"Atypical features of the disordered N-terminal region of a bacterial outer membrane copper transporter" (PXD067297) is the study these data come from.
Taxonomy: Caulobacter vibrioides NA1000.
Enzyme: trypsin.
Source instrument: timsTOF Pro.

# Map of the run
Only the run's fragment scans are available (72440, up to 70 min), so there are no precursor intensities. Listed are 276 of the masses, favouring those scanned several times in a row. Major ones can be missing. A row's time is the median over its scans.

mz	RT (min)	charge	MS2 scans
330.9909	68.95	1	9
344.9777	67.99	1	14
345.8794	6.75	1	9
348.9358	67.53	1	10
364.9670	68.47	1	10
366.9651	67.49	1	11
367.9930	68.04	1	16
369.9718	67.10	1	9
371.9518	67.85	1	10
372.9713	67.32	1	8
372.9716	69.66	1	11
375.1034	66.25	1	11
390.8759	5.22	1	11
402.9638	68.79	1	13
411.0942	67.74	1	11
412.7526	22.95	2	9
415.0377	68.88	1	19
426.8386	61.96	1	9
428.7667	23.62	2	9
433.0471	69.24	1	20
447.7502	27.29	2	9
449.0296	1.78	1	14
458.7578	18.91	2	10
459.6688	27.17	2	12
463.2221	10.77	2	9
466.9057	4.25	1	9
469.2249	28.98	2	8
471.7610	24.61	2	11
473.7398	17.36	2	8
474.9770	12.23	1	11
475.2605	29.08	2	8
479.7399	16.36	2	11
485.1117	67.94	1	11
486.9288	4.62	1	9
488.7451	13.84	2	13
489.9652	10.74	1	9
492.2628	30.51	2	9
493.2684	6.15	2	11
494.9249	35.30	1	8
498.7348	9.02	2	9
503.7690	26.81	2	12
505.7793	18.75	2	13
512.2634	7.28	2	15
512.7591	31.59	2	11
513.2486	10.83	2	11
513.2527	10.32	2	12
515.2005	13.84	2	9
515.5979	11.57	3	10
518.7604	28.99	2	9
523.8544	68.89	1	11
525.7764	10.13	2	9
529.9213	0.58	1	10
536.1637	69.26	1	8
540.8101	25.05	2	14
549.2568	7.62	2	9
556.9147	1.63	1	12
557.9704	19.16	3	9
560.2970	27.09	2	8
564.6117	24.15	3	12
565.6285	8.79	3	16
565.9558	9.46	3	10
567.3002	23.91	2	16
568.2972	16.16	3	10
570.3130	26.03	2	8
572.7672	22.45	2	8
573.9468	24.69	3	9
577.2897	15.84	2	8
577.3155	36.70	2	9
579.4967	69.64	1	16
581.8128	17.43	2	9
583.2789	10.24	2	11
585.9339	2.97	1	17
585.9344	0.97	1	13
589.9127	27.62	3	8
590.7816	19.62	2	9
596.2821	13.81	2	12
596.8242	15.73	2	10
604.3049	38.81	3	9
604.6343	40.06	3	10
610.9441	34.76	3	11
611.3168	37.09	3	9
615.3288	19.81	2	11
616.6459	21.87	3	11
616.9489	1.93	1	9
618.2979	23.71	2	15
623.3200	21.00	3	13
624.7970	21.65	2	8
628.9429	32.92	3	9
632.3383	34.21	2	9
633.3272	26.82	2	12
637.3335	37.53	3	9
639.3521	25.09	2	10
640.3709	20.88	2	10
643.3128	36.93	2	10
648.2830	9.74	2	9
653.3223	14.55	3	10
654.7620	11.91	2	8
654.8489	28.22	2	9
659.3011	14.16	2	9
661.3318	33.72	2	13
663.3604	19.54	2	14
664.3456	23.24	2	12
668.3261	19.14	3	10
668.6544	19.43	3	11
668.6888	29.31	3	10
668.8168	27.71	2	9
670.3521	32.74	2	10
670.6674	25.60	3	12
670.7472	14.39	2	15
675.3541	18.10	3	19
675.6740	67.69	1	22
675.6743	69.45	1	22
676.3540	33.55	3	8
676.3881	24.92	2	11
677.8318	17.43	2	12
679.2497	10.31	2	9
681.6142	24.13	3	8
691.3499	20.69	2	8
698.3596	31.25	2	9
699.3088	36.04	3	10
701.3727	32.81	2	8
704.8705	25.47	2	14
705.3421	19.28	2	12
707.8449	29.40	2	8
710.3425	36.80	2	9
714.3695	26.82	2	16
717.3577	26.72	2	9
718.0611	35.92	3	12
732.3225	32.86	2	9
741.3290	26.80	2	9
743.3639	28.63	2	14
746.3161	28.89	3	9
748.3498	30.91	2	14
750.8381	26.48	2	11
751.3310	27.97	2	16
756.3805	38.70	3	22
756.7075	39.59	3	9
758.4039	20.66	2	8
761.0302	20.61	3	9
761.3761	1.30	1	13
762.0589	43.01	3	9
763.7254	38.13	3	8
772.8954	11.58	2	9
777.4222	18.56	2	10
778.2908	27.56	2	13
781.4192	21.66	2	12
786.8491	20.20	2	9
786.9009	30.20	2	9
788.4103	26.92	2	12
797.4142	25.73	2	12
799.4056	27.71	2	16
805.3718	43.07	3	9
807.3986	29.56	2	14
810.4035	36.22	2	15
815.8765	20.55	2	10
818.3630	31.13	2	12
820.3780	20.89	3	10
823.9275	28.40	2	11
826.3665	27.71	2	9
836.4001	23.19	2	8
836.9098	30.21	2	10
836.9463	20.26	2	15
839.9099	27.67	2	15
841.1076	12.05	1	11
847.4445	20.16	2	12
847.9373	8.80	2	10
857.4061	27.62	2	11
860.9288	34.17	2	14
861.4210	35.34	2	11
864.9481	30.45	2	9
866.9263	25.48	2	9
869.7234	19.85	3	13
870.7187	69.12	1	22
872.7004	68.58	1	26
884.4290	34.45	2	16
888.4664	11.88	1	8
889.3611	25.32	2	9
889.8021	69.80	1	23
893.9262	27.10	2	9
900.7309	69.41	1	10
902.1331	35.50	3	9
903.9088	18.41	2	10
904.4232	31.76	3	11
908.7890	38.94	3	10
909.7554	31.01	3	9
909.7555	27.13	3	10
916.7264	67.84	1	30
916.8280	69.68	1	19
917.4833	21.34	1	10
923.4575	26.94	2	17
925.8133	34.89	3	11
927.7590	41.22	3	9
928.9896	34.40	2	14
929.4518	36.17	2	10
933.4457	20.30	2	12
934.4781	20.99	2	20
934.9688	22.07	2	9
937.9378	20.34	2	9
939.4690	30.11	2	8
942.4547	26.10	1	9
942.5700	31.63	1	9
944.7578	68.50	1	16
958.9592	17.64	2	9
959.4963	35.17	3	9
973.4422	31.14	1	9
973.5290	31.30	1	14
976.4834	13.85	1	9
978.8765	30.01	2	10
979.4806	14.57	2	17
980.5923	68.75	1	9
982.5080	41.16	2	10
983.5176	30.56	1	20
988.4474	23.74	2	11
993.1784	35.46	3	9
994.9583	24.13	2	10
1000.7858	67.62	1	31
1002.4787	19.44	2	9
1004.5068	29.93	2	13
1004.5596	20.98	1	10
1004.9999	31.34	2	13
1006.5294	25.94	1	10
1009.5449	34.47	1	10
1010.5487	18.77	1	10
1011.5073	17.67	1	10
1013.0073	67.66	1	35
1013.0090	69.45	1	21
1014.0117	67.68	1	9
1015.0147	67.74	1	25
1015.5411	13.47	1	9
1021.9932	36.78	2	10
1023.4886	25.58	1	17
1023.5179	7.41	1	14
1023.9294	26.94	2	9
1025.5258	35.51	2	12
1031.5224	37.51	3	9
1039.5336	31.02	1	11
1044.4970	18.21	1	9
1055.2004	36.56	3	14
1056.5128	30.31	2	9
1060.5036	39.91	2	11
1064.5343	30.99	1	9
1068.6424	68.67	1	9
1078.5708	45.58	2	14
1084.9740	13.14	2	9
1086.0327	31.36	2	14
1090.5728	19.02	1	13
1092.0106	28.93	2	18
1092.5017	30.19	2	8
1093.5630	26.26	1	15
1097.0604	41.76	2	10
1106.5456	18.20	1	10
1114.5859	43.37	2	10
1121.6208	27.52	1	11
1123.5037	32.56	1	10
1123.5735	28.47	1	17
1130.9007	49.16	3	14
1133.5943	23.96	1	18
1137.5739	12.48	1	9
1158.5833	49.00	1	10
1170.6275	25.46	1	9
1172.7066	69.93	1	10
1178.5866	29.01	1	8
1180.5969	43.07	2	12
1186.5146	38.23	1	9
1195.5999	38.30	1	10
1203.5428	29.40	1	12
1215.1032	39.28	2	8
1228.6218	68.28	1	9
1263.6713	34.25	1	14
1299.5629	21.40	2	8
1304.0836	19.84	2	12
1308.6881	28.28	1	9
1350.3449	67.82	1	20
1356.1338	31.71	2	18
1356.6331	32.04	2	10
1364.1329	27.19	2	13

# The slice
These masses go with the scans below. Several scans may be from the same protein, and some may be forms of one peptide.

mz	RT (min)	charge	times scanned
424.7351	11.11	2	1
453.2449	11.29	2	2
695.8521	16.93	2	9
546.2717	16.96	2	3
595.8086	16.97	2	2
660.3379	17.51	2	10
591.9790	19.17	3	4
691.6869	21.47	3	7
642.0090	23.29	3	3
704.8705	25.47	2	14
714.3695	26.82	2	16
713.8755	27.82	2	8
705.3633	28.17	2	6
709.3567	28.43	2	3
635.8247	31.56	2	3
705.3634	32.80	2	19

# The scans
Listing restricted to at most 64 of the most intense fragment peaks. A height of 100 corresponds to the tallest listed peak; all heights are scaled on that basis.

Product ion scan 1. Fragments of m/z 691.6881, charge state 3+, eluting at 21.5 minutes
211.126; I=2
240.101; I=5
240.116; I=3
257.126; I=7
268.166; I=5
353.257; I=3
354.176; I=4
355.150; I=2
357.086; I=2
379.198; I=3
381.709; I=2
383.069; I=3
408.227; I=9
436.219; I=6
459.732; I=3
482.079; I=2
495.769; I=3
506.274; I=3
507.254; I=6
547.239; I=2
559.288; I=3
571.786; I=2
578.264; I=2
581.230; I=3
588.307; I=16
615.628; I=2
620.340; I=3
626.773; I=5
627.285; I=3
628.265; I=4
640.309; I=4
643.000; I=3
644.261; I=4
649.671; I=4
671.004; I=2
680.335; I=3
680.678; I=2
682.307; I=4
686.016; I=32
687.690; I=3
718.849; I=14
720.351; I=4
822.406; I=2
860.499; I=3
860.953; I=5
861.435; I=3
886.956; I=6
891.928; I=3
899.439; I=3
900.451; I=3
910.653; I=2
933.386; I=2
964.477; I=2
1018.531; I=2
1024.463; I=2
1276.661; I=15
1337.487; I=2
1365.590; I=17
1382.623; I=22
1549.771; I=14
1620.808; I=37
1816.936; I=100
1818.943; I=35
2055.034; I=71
Possible peptides:
1. QQPVALC(cam)TPGVTRTSSSQR, fairly confident
From: Outer membrane protein (CCNA_03609, A0A0H3CCM9)
Assignments:
  240.10 b2-NH3
  257.13 b2
  268.17 PVA internal
  354.18 b3
  436.22 b4-NH3
  506.27 b5-H2O
  507.25 b5-NH3
  547.24 y5-NH3
  588.31 y11++
  620.34 b6-NH3
  686.02 prec-NH3+++
  718.85 y13++
  900.45 y17-NH3++
  964.48 y18-NH3++
  1276.66 y12
  1549.77 y14
  1620.81 y15
  1816.94 y17

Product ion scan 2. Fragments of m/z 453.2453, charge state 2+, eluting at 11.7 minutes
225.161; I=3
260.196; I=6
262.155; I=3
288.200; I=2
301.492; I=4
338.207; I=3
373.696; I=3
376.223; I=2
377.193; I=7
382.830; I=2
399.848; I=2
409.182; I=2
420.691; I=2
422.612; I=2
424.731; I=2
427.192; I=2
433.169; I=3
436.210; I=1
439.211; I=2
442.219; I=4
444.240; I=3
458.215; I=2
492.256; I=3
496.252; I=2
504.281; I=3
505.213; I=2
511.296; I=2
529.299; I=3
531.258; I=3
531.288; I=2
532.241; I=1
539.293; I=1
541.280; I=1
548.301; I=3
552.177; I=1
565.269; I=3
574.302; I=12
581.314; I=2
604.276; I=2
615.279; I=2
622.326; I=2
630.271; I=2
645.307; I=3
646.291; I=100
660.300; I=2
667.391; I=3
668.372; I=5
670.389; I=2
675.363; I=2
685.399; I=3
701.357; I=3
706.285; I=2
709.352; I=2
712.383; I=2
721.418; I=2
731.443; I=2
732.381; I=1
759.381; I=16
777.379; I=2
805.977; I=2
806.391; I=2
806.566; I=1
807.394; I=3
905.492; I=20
Possible peptides:
1. GYRPGDLK, confident
From: Outer membrane protein (CCNA_03609, A0A0H3CCM9)
Assignments:
  260.20 y2
  377.19 b3
  424.73 y7++
  444.24 prec-H2O++
  511.30 y5-H2O
  529.30 y5
  531.26 b5
  646.29 b6
  667.39 y6-H2O
  668.37 y6-NH3
  685.40 y6
  759.38 b7

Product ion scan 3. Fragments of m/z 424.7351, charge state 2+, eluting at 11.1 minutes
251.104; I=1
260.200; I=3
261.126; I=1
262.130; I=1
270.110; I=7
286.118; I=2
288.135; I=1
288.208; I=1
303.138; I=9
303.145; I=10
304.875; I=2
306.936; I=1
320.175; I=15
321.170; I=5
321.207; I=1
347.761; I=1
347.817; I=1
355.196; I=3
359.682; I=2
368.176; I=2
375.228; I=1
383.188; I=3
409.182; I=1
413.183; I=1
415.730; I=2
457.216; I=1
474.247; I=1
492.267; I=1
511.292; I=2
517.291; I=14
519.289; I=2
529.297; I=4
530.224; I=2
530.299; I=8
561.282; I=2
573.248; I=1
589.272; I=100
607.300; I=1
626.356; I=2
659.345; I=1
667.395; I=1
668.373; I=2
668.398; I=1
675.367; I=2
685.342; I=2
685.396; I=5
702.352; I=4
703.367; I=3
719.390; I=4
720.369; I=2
Compared with scan 2, the neutral mass is about 57.02 Da lighter. Recurring here: scan 2's y2, y5 and y6. Moved by the same mass: scan 2's b3 to 320.18 (b2 here), b5 to 474.25 (b4 here), b6 to 589.27 (b5 here), b7 to 702.35 (b6 here).
Possible peptides:
1. YRPGDLK, fairly confident
From: Outer membrane protein (CCNA_03609, A0A0H3CCM9)
Assignments:
  260.20 y2
  270.11 PGD internal
  303.15 b2-NH3
  320.18 b2
  375.23 y3
  415.73 prec-H2O++
  457.22 b4-NH3
  474.25 b4
  511.29 y5-H2O
  529.30 y5
  561.28 a5
  589.27 b5
  667.40 y6-H2O
  668.37 y6-NH3
  685.34 b6-NH3
  685.40 y6
  702.35 b6

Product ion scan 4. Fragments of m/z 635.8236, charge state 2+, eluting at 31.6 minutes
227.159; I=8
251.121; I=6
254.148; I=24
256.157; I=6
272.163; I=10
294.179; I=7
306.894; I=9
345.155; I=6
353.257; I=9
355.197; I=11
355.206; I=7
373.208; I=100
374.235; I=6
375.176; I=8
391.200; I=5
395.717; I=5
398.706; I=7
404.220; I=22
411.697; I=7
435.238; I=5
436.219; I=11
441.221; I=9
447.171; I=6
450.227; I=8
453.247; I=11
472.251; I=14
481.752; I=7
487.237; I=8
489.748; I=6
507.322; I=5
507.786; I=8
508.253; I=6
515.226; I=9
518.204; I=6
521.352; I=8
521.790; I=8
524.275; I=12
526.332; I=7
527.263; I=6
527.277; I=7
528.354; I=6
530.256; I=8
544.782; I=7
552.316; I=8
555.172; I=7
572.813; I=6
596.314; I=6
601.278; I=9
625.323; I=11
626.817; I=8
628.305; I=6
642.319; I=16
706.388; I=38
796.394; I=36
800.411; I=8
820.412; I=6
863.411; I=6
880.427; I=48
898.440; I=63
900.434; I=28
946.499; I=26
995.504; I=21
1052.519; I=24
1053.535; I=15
Possible peptides:
1. QQPVALC(cam)TPGVT, tentative
From: Outer membrane protein (CCNA_03609, A0A0H3CCM9), if the peptide is right
Assignments:
  254.15 PGV internal
  355.20 y4-H2O
  373.21 y4
  435.24 b4-H2O
  436.22 b4-NH3
  453.25 b4
  524.28 b5
  626.82 prec-H2O++
  800.41 y8-H2O
  880.43 b8-H2O
  898.44 b8
  995.50 b9
  1052.52 b10

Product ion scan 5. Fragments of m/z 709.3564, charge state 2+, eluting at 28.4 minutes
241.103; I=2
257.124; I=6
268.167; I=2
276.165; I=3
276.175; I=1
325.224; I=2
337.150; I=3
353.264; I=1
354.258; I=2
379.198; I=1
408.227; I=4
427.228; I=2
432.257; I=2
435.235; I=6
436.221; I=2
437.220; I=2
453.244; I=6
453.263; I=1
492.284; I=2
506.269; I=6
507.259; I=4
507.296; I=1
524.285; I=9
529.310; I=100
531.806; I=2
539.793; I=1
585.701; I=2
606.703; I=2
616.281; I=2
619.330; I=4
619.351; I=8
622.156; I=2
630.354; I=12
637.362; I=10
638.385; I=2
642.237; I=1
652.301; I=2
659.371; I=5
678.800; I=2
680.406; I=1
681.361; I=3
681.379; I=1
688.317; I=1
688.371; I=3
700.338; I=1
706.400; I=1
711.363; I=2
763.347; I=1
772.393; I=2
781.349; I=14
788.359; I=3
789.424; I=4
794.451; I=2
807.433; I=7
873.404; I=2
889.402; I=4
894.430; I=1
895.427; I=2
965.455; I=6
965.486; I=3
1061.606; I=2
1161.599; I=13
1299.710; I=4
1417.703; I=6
Against scan 1, this peptide measures about 655.34 Da lighter. The peaks in common include that scan's b2. Shifted by that mass: scan 1's y14 to 894.43 (y8 here), y15 to 965.49 (y9 here), y17 to 1161.60 (y11 here).
Possible peptides:
1. QQPVALC(triox)TPGVTR, fairly confident
From: Outer membrane protein (CCNA_03609, A0A0H3CCM9)
Assignments:
  257.12 b2
  268.17 PVA internal
  276.17 y2
  337.15 b3-NH3
  432.26 y4
  435.24 b4-H2O
  436.22 b4-NH3
  453.24 b4
  506.27 b5-H2O
  507.26 b5-NH3
  524.29 b5
  529.31 y5
  619.35 b6-H2O
  630.35 y6
  637.36 b6
  763.35 y7-H2O
  781.35 y7
  788.36 b7
  889.40 b8
  894.43 y8
  965.49 y9
  1161.60 y11
  1417.70 prec

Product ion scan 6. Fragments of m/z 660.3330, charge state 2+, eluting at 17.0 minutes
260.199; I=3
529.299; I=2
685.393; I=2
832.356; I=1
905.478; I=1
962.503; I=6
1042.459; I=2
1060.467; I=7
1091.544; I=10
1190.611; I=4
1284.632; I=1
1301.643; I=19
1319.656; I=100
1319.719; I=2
Compared with scan 2, this peptide measures about 414.18 Da heavier. Shared peaks include scan 2's y2, y5 and y6. Moved by the same mass: scan 2's b6 to 1060.47 (b10 here).
Possible peptides:
1. EVEGGYRPGDLK, confident
From: Outer membrane protein (CCNA_03609, A0A0H3CCM9)
Assignments:
  260.20 y2
  529.30 y5
  685.39 y6
  905.48 y8
  962.50 y9
  1042.46 b10-H2O
  1060.47 b10
  1091.54 y10
  1190.61 y11
  1319.66 prec

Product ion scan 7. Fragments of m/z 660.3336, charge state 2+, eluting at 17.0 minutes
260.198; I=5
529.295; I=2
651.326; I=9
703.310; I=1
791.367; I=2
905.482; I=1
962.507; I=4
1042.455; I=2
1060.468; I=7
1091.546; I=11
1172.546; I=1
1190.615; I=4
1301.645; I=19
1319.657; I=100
The same precursor as scan 6 and at about the same time. Shared peaks include that scan's b10, y2, y5, y8, y9, y10 and y11.
Possible peptides:
1. EVEGGYRPGDLK, confident
From: Outer membrane protein (CCNA_03609, A0A0H3CCM9)
Assignments:
  260.20 y2
  529.30 y5
  651.33 prec-H2O++
  791.37 b7
  905.48 y8
  962.51 y9
  1042.46 b10-H2O
  1060.47 b10
  1091.55 y10
  1190.62 y11
  1319.66 prec

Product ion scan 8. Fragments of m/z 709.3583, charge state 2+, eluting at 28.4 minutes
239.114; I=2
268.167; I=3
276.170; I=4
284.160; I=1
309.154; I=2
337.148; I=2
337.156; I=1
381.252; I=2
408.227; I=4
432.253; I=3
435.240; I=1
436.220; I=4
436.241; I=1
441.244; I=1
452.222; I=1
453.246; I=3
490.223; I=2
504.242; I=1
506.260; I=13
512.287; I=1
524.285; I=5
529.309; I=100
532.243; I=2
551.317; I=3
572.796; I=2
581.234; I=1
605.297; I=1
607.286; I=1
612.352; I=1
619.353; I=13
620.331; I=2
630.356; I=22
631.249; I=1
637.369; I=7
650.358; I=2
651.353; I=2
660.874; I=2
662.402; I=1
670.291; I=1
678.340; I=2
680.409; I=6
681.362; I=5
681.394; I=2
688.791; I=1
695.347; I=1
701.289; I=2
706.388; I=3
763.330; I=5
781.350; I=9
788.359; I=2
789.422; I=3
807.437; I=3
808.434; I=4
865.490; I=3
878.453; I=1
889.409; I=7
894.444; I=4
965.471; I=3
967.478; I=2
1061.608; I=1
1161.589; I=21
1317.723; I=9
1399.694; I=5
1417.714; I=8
The same precursor as scan 5 and at about the same time. Shared peaks include scan 5's y2, y4, y5, y6, y7, y8, y9 and y11.
Possible peptides:
1. QQPVALC(triox)TPGVTR, fairly confident
From: Outer membrane protein (CCNA_03609, A0A0H3CCM9)
Assignments:
  239.11 b2-H2O
  268.17 PVA internal
  276.17 y2
  337.15 b3-NH3
  381.25 PVAL internal
  432.25 y4
  435.24 b4-H2O
  436.22 b4-NH3
  453.25 b4
  512.29 y5-NH3
  524.29 b5
  529.31 y5
  532.24 PVALC(triox) internal
  612.35 y6-H2O
  619.35 b6-H2O
  630.36 y6
  637.37 b6
  763.33 y7-H2O
  781.35 y7
  788.36 b7
  889.41 b8
  894.44 y8
  965.47 y9
  1161.59 y11
  1417.71 prec

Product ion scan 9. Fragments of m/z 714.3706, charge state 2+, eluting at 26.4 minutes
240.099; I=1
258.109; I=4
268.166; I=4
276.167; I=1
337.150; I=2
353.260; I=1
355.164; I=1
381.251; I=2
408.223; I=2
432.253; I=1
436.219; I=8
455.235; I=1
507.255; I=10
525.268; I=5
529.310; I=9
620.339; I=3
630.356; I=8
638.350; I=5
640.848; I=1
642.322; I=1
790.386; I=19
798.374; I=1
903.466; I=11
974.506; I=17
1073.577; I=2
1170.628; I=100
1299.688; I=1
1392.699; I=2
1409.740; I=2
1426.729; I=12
Relative to scan 8, the neutral mass is about 10.02 Da heavier. Recurring here: that scan's y2, y4, y5 and y6. Moved by the same mass: scan 8's b7 to 798.37.
Possible peptides:
1. Q(deam)QPVALC(cam)TPGVTR, leaning
2. QQ(deam)PVALC(cam)TPGVTR, doubtful
From: Outer membrane protein (CCNA_03609, A0A0H3CCM9)
Assignments, taking the likeliest candidate:
  240.10 b2-H2O
  258.11 b2
  268.17 PVA internal
  276.17 y2
  337.15 b3-H2O
  355.16 b3
  381.25 PVAL internal
  432.25 y4
  436.22 b4-H2O
  507.26 b5-H2O
  525.27 b5
  529.31 y5
  620.34 b6-H2O
  630.36 y6
  638.35 b6
  640.85 y12-H2O++
  790.39 y7
  798.37 b7
  903.47 y8
  974.51 y9
  1073.58 y10
  1170.63 y11

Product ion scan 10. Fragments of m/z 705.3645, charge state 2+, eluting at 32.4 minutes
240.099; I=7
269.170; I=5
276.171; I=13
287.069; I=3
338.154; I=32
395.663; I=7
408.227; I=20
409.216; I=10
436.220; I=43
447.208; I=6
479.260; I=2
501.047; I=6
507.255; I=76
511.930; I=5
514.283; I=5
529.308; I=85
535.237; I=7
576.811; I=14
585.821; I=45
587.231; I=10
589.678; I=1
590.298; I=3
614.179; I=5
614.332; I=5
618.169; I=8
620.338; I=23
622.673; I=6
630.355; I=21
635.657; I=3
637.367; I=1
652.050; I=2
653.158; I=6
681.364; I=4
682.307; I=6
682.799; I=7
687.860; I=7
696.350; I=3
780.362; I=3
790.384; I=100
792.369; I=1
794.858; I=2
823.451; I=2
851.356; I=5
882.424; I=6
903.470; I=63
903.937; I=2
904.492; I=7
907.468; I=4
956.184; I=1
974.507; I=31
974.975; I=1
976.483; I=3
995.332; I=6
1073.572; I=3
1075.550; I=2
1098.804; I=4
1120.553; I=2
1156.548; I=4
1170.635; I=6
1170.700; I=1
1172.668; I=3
Against scan 5, the neutral mass is about 7.98 Da lighter. Shared peaks include that scan's y2, y5 and y6. Shifted by that mass: scan 5's b7 to 780.36.
Possible peptides:
1. (pyro)-QQPVALC(cam)TPGVTR, confident
From: Outer membrane protein (CCNA_03609, A0A0H3CCM9)
Assignments:
  240.10 b2
  276.17 y2
  436.22 b4
  479.26 a5
  507.26 b5
  529.31 y5
  576.81 y11-H2O++
  585.82 y11++
  620.34 b6
  630.36 y6
  696.35 prec-H2O++
  780.36 b7
  790.38 y7
  903.47 y8
  974.51 y9
  1073.57 y10
  1170.64 y11

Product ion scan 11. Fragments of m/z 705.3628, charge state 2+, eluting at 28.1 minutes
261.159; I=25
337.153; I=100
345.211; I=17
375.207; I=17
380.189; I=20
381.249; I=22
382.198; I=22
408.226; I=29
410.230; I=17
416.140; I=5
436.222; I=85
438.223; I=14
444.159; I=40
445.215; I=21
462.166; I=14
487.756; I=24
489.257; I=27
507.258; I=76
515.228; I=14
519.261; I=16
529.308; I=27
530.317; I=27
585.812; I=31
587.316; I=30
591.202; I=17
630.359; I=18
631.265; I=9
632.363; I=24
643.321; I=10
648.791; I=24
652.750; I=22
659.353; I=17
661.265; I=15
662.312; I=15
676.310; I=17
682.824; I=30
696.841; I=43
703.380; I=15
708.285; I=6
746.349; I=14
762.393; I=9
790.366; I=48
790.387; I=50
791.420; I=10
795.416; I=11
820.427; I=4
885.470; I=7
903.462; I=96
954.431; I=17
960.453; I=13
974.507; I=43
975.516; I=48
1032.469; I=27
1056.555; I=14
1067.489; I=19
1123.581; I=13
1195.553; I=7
The same precursor as scan 10, but 4 min earlier. Recurring here: scan 10's b4, b5, y5, y6, y7, y8, y9 and y11++.
Possible peptides:
1. (pyro)-QQPVALC(cam)TPGVTR, confident
From: Outer membrane protein (CCNA_03609, A0A0H3CCM9)
Assignments:
  337.15 b3
  381.25 PVAL internal
  408.23 a4
  436.22 b4
  487.76 y9++
  507.26 b5
  529.31 y5
  585.81 y11++
  630.36 y6
  696.84 prec-NH3++
  790.39 y7
  885.47 y8-H2O
  903.46 y8
  960.45 b9-H2O
  974.51 y9
  975.52 y9 iso1
  1056.56 y10-NH3

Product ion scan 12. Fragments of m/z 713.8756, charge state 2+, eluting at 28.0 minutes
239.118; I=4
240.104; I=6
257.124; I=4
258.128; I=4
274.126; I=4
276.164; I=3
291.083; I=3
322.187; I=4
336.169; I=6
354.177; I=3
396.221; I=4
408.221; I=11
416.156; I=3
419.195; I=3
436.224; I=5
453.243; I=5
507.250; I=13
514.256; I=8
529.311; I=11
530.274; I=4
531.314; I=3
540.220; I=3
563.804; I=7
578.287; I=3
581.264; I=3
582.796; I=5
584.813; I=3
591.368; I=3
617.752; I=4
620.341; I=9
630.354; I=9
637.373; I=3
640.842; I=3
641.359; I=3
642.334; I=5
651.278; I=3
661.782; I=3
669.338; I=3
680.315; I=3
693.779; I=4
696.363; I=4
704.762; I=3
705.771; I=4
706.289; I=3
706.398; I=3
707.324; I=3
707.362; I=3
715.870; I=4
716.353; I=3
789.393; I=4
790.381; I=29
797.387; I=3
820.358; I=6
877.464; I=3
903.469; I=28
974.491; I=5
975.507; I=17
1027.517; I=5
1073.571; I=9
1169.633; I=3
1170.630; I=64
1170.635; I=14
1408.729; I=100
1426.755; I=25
Compared with scan 8, the neutral mass is about 9.03 Da heavier. Shared peaks include scan 8's b4, b6, y2, y5 and y6. Shifted by that mass: scan 8's b7 to 797.39, y7 to 790.38, y8 to 903.47, y9 to 974.49, y11 to 1170.63.
Possible peptides:
1. QQPVALC(cam)TPGVTR, confident
From: Outer membrane protein (CCNA_03609, A0A0H3CCM9)
Assignments:
  239.12 b2-H2O
  257.12 b2
  276.16 y2
  336.17 b3-H2O
  354.18 b3
  396.22 QPVA internal
  416.16 C(cam)TPG internal
  436.22 b4-NH3
  453.24 b4
  507.25 b5-NH3
  529.31 y5
  620.34 b6-NH3
  630.35 y6
  637.37 b6
  640.84 y12-H2O++
  790.38 y7
  797.39 b7
  903.47 y8
  974.49 y9
  1073.57 y10
  1170.63 y11

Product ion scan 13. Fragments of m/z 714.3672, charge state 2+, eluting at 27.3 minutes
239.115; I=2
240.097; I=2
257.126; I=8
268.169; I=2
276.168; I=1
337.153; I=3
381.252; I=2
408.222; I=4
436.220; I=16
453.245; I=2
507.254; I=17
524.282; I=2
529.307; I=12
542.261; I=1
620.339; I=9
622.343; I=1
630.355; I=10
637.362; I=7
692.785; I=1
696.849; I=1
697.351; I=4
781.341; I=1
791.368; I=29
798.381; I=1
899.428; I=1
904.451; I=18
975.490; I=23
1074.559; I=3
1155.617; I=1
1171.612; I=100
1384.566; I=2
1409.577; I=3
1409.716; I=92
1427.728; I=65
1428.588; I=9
Possible peptides: none found

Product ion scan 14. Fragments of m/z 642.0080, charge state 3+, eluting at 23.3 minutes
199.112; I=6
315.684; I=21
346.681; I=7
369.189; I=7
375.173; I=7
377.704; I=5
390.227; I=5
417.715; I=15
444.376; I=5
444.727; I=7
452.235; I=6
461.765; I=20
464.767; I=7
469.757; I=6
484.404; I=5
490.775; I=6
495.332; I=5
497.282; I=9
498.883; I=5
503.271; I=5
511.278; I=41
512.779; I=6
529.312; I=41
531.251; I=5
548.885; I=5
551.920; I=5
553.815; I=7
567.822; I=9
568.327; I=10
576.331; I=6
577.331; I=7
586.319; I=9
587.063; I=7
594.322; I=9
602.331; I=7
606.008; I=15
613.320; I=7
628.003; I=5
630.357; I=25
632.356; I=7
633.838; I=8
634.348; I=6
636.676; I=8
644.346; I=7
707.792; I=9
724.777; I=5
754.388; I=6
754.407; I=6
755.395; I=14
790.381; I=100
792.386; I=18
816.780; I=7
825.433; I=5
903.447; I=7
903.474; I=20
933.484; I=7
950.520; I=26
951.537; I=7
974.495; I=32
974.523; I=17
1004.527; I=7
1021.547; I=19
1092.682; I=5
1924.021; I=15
Against scan 12, the neutral mass is about 497.27 Da heavier. Recurring here: that scan's y5, y6, y7, y8 and y9. Moved by the same mass: that scan's b2 to 754.39 (b7 here), b4 to 950.52 (b9 here).
Possible peptides:
1. GNAVRQQPVALC(cam)TPGVTR, fairly confident
From: Outer membrane protein (CCNA_03609, A0A0H3CCM9)
Assignments:
  315.68 y6++
  369.19 b7-NH3++
  377.70 b7++
  417.72 b8-NH3++
  452.24 y8++
  511.28 b10++
  529.31 y5
  567.82 b11++
  568.33 b11++ iso1
  613.32 y6-NH3
  630.36 y6
  754.39 b7
  790.38 y7
  903.47 y8
  933.48 b9-NH3
  950.52 b9
  974.50 y9
  1004.53 b10-NH3
  1021.55 b10
  1924.02 prec

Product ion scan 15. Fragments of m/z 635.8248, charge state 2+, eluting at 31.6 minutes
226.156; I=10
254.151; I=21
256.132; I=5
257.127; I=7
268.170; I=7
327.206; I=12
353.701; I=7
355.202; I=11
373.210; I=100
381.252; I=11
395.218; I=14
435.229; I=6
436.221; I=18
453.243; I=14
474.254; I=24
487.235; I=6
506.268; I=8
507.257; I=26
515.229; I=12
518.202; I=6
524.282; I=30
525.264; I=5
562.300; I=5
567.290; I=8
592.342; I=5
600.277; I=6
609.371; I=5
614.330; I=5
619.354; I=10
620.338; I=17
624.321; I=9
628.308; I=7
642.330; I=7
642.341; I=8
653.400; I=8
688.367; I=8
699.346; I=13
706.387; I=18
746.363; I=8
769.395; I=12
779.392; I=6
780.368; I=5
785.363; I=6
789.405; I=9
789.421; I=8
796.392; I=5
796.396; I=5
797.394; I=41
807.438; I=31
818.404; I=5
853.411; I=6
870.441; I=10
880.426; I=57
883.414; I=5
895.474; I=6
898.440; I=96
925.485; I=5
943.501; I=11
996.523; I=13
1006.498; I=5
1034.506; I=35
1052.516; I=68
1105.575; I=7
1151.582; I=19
Compared with scan 12, this peptide measures about 156.10 Da lighter. Recurring here: scan 12's b2, b4 and b7. Shifted by that mass: scan 12's y5 to 373.21 (y4 here), y6 to 474.25 (y5 here), y9 to 818.40 (y8 here).
Possible peptides:
1. QQPVALC(cam)TPGVT, confident
From: Outer membrane protein (CCNA_03609, A0A0H3CCM9)
Assignments:
  254.15 PGV internal
  257.13 b2
  373.21 y4
  435.23 b4-H2O
  436.22 b4-NH3
  453.24 b4
  474.25 y5
  506.27 b5-H2O
  507.26 b5-NH3
  524.28 b5
  619.35 b6-H2O
  620.34 b6-NH3
  642.33 PVALC(cam)T internal
  769.40 a7
  780.37 b7-NH3
  797.39 b7
  818.40 y8
  870.44 a8
  880.43 b8-H2O
  898.44 b8
  996.52 y10-H2O
  1034.51 b10-H2O
  1052.52 b10
  1151.58 b11

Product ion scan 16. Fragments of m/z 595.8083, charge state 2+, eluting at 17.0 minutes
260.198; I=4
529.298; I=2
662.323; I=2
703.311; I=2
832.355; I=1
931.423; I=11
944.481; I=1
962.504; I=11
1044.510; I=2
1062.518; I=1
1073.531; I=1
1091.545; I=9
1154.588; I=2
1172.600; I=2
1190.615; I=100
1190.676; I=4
Compared with scan 6, the neutral mass is about 129.05 Da lighter. The peaks in common include scan 6's y2, y5, y9 and y10. Moved by the same mass: that scan's b10 to 931.42 (b9 here).
Possible peptides:
1. VEGGYRPGDLK, confident
From: Outer membrane protein (CCNA_03609, A0A0H3CCM9)
Assignments:
  260.20 y2
  529.30 y5
  662.32 b6
  931.42 b9
  944.48 y9-H2O
  962.50 y9
  1044.51 b10
  1073.53 y10-H2O
  1091.55 y10
  1190.62 prec

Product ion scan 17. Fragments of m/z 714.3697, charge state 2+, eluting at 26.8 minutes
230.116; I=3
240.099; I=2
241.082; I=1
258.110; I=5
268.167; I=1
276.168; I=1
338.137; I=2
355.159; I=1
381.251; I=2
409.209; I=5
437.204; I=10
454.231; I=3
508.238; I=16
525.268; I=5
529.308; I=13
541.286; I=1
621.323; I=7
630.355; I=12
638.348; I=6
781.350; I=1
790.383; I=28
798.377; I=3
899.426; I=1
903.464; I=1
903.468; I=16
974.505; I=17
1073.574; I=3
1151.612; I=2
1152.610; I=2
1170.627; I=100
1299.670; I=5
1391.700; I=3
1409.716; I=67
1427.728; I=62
Against scan 12, this peptide measures about 0.99 Da heavier. Shared peaks include that scan's y2, y5, y6, y7, y8, y9, y10 and y11. Moved by the same mass: that scan's b2 to 258.11, b3 to 355.16, b4 to 454.23, b6 to 638.35, b7 to 798.38.
Possible peptides:
1. QQ(deam)PVALC(cam)TPGVTR, confident
From: Outer membrane protein (CCNA_03609, A0A0H3CCM9)
Assignments:
  230.12 a2
  240.10 b2-H2O
  241.08 b2-NH3
  258.11 b2
  268.17 PVA internal
  276.17 y2
  338.14 b3-NH3
  355.16 b3
  381.25 PVAL internal
  437.20 b4-NH3
  454.23 b4
  508.24 b5-NH3
  525.27 b5
  529.31 y5
  621.32 b6-NH3
  630.36 y6
  638.35 b6
  781.35 b7-NH3
  790.38 y7
  798.38 b7
  899.43 b8
  903.47 y8
  974.51 y9
  1073.57 y10
  1152.61 y11-H2O
  1170.63 y11
  1299.67 y12
  1427.73 prec

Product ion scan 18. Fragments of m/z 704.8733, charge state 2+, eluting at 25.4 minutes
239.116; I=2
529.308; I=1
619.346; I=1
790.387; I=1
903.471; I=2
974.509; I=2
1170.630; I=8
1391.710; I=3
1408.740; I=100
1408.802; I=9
Possible peptides: unidentified

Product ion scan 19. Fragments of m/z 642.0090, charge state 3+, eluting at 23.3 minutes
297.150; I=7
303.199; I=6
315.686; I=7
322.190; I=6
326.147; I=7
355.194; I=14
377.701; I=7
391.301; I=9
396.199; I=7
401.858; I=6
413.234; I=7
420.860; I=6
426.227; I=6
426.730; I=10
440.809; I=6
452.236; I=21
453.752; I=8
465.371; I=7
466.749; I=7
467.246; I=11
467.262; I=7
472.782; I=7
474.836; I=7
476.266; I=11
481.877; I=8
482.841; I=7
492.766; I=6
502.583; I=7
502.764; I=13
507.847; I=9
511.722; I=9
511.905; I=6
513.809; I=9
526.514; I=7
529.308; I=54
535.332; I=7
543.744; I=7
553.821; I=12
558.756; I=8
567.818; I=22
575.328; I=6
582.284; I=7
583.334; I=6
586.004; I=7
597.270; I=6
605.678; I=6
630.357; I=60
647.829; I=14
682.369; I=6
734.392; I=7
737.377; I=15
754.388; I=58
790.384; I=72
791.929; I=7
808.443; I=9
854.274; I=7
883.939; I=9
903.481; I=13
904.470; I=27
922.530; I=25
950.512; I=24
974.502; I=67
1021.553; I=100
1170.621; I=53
The same precursor as scan 14 and at about the same time. Shared peaks include that scan's b11++, y5, y6, y6++, y7, y8, y8++ and y9.
Possible peptides:
1. GNAVRQQPVALC(cam)TPGVTR, fairly confident
From: Outer membrane protein (CCNA_03609, A0A0H3CCM9)
Assignments:
  315.69 y6++
  355.19 TPGV internal
  377.70 b7++
  426.23 b8++
  452.24 y8++
  466.75 b9-H2O++
  467.25 b9-NH3++
  502.76 b10-NH3++
  529.31 y5
  567.82 b11++
  630.36 y6
  647.83 b12++
  737.38 b7-NH3
  754.39 b7
  790.38 y7
  791.93 y14++
  903.48 y8
  950.51 b9
  974.50 y9
  1021.55 b10
  1170.62 y11

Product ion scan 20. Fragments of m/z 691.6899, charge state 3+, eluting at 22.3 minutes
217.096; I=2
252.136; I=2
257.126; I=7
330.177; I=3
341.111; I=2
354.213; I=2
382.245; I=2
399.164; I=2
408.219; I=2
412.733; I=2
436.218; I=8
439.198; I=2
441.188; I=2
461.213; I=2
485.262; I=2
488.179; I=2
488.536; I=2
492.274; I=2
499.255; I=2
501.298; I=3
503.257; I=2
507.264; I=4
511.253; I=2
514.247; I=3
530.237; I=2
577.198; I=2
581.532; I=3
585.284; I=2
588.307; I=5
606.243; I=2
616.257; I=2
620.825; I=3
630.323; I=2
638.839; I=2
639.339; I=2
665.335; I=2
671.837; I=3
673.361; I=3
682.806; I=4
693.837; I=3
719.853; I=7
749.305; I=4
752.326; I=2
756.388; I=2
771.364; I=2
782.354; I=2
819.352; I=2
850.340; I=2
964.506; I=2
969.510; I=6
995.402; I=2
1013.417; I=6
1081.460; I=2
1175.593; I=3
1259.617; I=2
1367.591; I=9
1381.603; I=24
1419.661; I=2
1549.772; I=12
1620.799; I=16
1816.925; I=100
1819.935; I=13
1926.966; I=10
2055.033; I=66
The same precursor as scan 1. Shared peaks include that scan's b2, y11++, y14, y15 and y17.
Possible peptides:
1. QQPVALC(cam)TPGVTRTSSSQR, fairly confident
From: Outer membrane protein (CCNA_03609, A0A0H3CCM9)
Assignments:
  257.13 b2
  436.22 b4-NH3
  507.26 b5-NH3
  588.31 y11++
  630.32 y12-NH3++
  638.84 y12++
  639.34 y12++ iso1
  1175.59 y11
  1259.62 y12-NH3
  1419.66 y13-NH3
  1549.77 y14
  1620.80 y15
  1816.93 y17
  1926.97 y18-H2O

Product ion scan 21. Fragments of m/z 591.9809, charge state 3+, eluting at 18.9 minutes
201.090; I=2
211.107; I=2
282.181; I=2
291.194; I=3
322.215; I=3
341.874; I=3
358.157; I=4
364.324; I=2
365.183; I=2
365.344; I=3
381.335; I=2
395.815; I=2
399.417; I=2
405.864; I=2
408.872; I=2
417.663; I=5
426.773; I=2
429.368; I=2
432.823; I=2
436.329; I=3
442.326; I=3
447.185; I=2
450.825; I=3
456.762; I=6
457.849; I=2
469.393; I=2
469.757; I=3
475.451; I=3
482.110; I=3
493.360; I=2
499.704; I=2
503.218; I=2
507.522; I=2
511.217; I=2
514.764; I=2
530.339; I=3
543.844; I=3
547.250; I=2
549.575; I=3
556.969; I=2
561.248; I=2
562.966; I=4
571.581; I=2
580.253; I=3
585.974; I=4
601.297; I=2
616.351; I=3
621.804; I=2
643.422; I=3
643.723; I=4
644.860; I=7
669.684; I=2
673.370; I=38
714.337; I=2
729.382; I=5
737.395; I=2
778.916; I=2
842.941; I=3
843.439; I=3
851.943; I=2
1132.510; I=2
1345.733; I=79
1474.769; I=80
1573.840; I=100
Possible peptides:
1. AEVEGGYRPGDLK(cam)AVR, leaning
From: Outer membrane protein (CCNA_03609, A0A0H3CCM9), if the peptide is right
Assignments:
  201.09 b2
  322.22 y5++
  358.16 EVE internal
  456.76 y8++
  530.34 y4
  585.97 prec-H2O+++
  616.35 y10++
  643.42 y5
  644.86 y11++
  673.37 y12++
  729.38 y13-NH3++
  778.92 y14-NH3++
  842.94 y15-H2O++
  843.44 y15-NH3++
  851.94 y15++
  1345.73 y12
  1474.77 y13
  1573.84 y14

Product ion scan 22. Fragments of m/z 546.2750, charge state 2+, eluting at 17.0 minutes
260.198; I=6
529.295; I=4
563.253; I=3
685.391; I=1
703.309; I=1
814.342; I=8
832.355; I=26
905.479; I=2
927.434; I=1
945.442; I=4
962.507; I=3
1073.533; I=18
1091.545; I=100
Relative to scan 16, the neutral mass is about 99.07 Da lighter. Recurring here: scan 16's y2, y5 and y9. Moved by the same mass: that scan's b6 to 563.25 (b5 here), b9 to 832.36 (b8 here), b10 to 945.44 (b9 here).
Possible peptides:
1. EGGYRPGDLK, confident
From: Outer membrane protein (CCNA_03609, A0A0H3CCM9)
Assignments:
  260.20 y2
  529.30 y5
  563.25 b5
  685.39 y6
  814.34 b8-H2O
  832.36 b8
  905.48 y8
  927.43 b9-H2O
  945.44 b9
  962.51 y9
  1091.55 prec

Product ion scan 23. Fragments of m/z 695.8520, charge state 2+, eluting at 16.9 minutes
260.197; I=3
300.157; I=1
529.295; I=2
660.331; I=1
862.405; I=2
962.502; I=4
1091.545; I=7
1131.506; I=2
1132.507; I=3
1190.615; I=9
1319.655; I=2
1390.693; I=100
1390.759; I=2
Compared with scan 7, this peptide measures about 71.04 Da heavier. Shared peaks include that scan's y2, y5, y9, y10 and y11. Shifted by that mass: scan 7's b7 to 862.41 (b8 here), b10 to 1131.51 (b11 here).
Possible peptides:
1. AEVEGGYRPGDLK, confident
From: Outer membrane protein (CCNA_03609, A0A0H3CCM9)
Assignments:
  260.20 y2
  300.16 b3
  529.30 y5
  660.33 y12++
  862.41 b8
  962.50 y9
  1091.55 y10
  1131.51 b11
  1190.62 y11
  1319.66 y12
  1390.69 prec

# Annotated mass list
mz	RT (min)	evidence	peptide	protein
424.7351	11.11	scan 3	YRPGDLK	Outer membrane protein (A0A0H3CCM9)
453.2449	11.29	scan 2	GYRPGDLK	Outer membrane protein (A0A0H3CCM9)
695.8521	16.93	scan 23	AEVEGGYRPGDLK	Outer membrane protein (A0A0H3CCM9)
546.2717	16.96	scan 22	EGGYRPGDLK	Outer membrane protein (A0A0H3CCM9)
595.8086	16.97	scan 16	VEGGYRPGDLK	Outer membrane protein (A0A0H3CCM9)
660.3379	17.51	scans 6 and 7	EVEGGYRPGDLK	Outer membrane protein (A0A0H3CCM9)
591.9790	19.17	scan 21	AEVEGGYRPGDLK(cam)AVR (uncertain)	Outer membrane protein (A0A0H3CCM9), if the peptide is right
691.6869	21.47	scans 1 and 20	QQPVALC(cam)TPGVTRTSSSQR	Outer membrane protein (A0A0H3CCM9)
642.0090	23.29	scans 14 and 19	GNAVRQQPVALC(cam)TPGVTR	Outer membrane protein (A0A0H3CCM9)
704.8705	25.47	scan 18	unknown	-
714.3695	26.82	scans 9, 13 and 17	QQ(deam)PVALC(cam)TPGVTR	Outer membrane protein (A0A0H3CCM9)
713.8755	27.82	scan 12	QQPVALC(cam)TPGVTR	Outer membrane protein (A0A0H3CCM9)
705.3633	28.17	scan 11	(pyro)-QQPVALC(cam)TPGVTR	Outer membrane protein (A0A0H3CCM9)
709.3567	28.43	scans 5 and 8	QQPVALC(triox)TPGVTR	Outer membrane protein (A0A0H3CCM9)
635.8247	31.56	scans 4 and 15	QQPVALC(cam)TPGVT	Outer membrane protein (A0A0H3CCM9)
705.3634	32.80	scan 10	(pyro)-QQPVALC(cam)TPGVTR	Outer membrane protein (A0A0H3CCM9)

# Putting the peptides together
- Scans 1, 2, 3, 5, 6, 7, 8, 9, 10, 11, 12, 14, 15, 16, 17, 19, 20, 22 and 23: 10 peptides of Outer membrane protein (CCNA_03609, A0A0H3CCM9). These scans cover residues 81-93 and 97-120 of its 401 residues. Scans 4 and 21 may belong here too.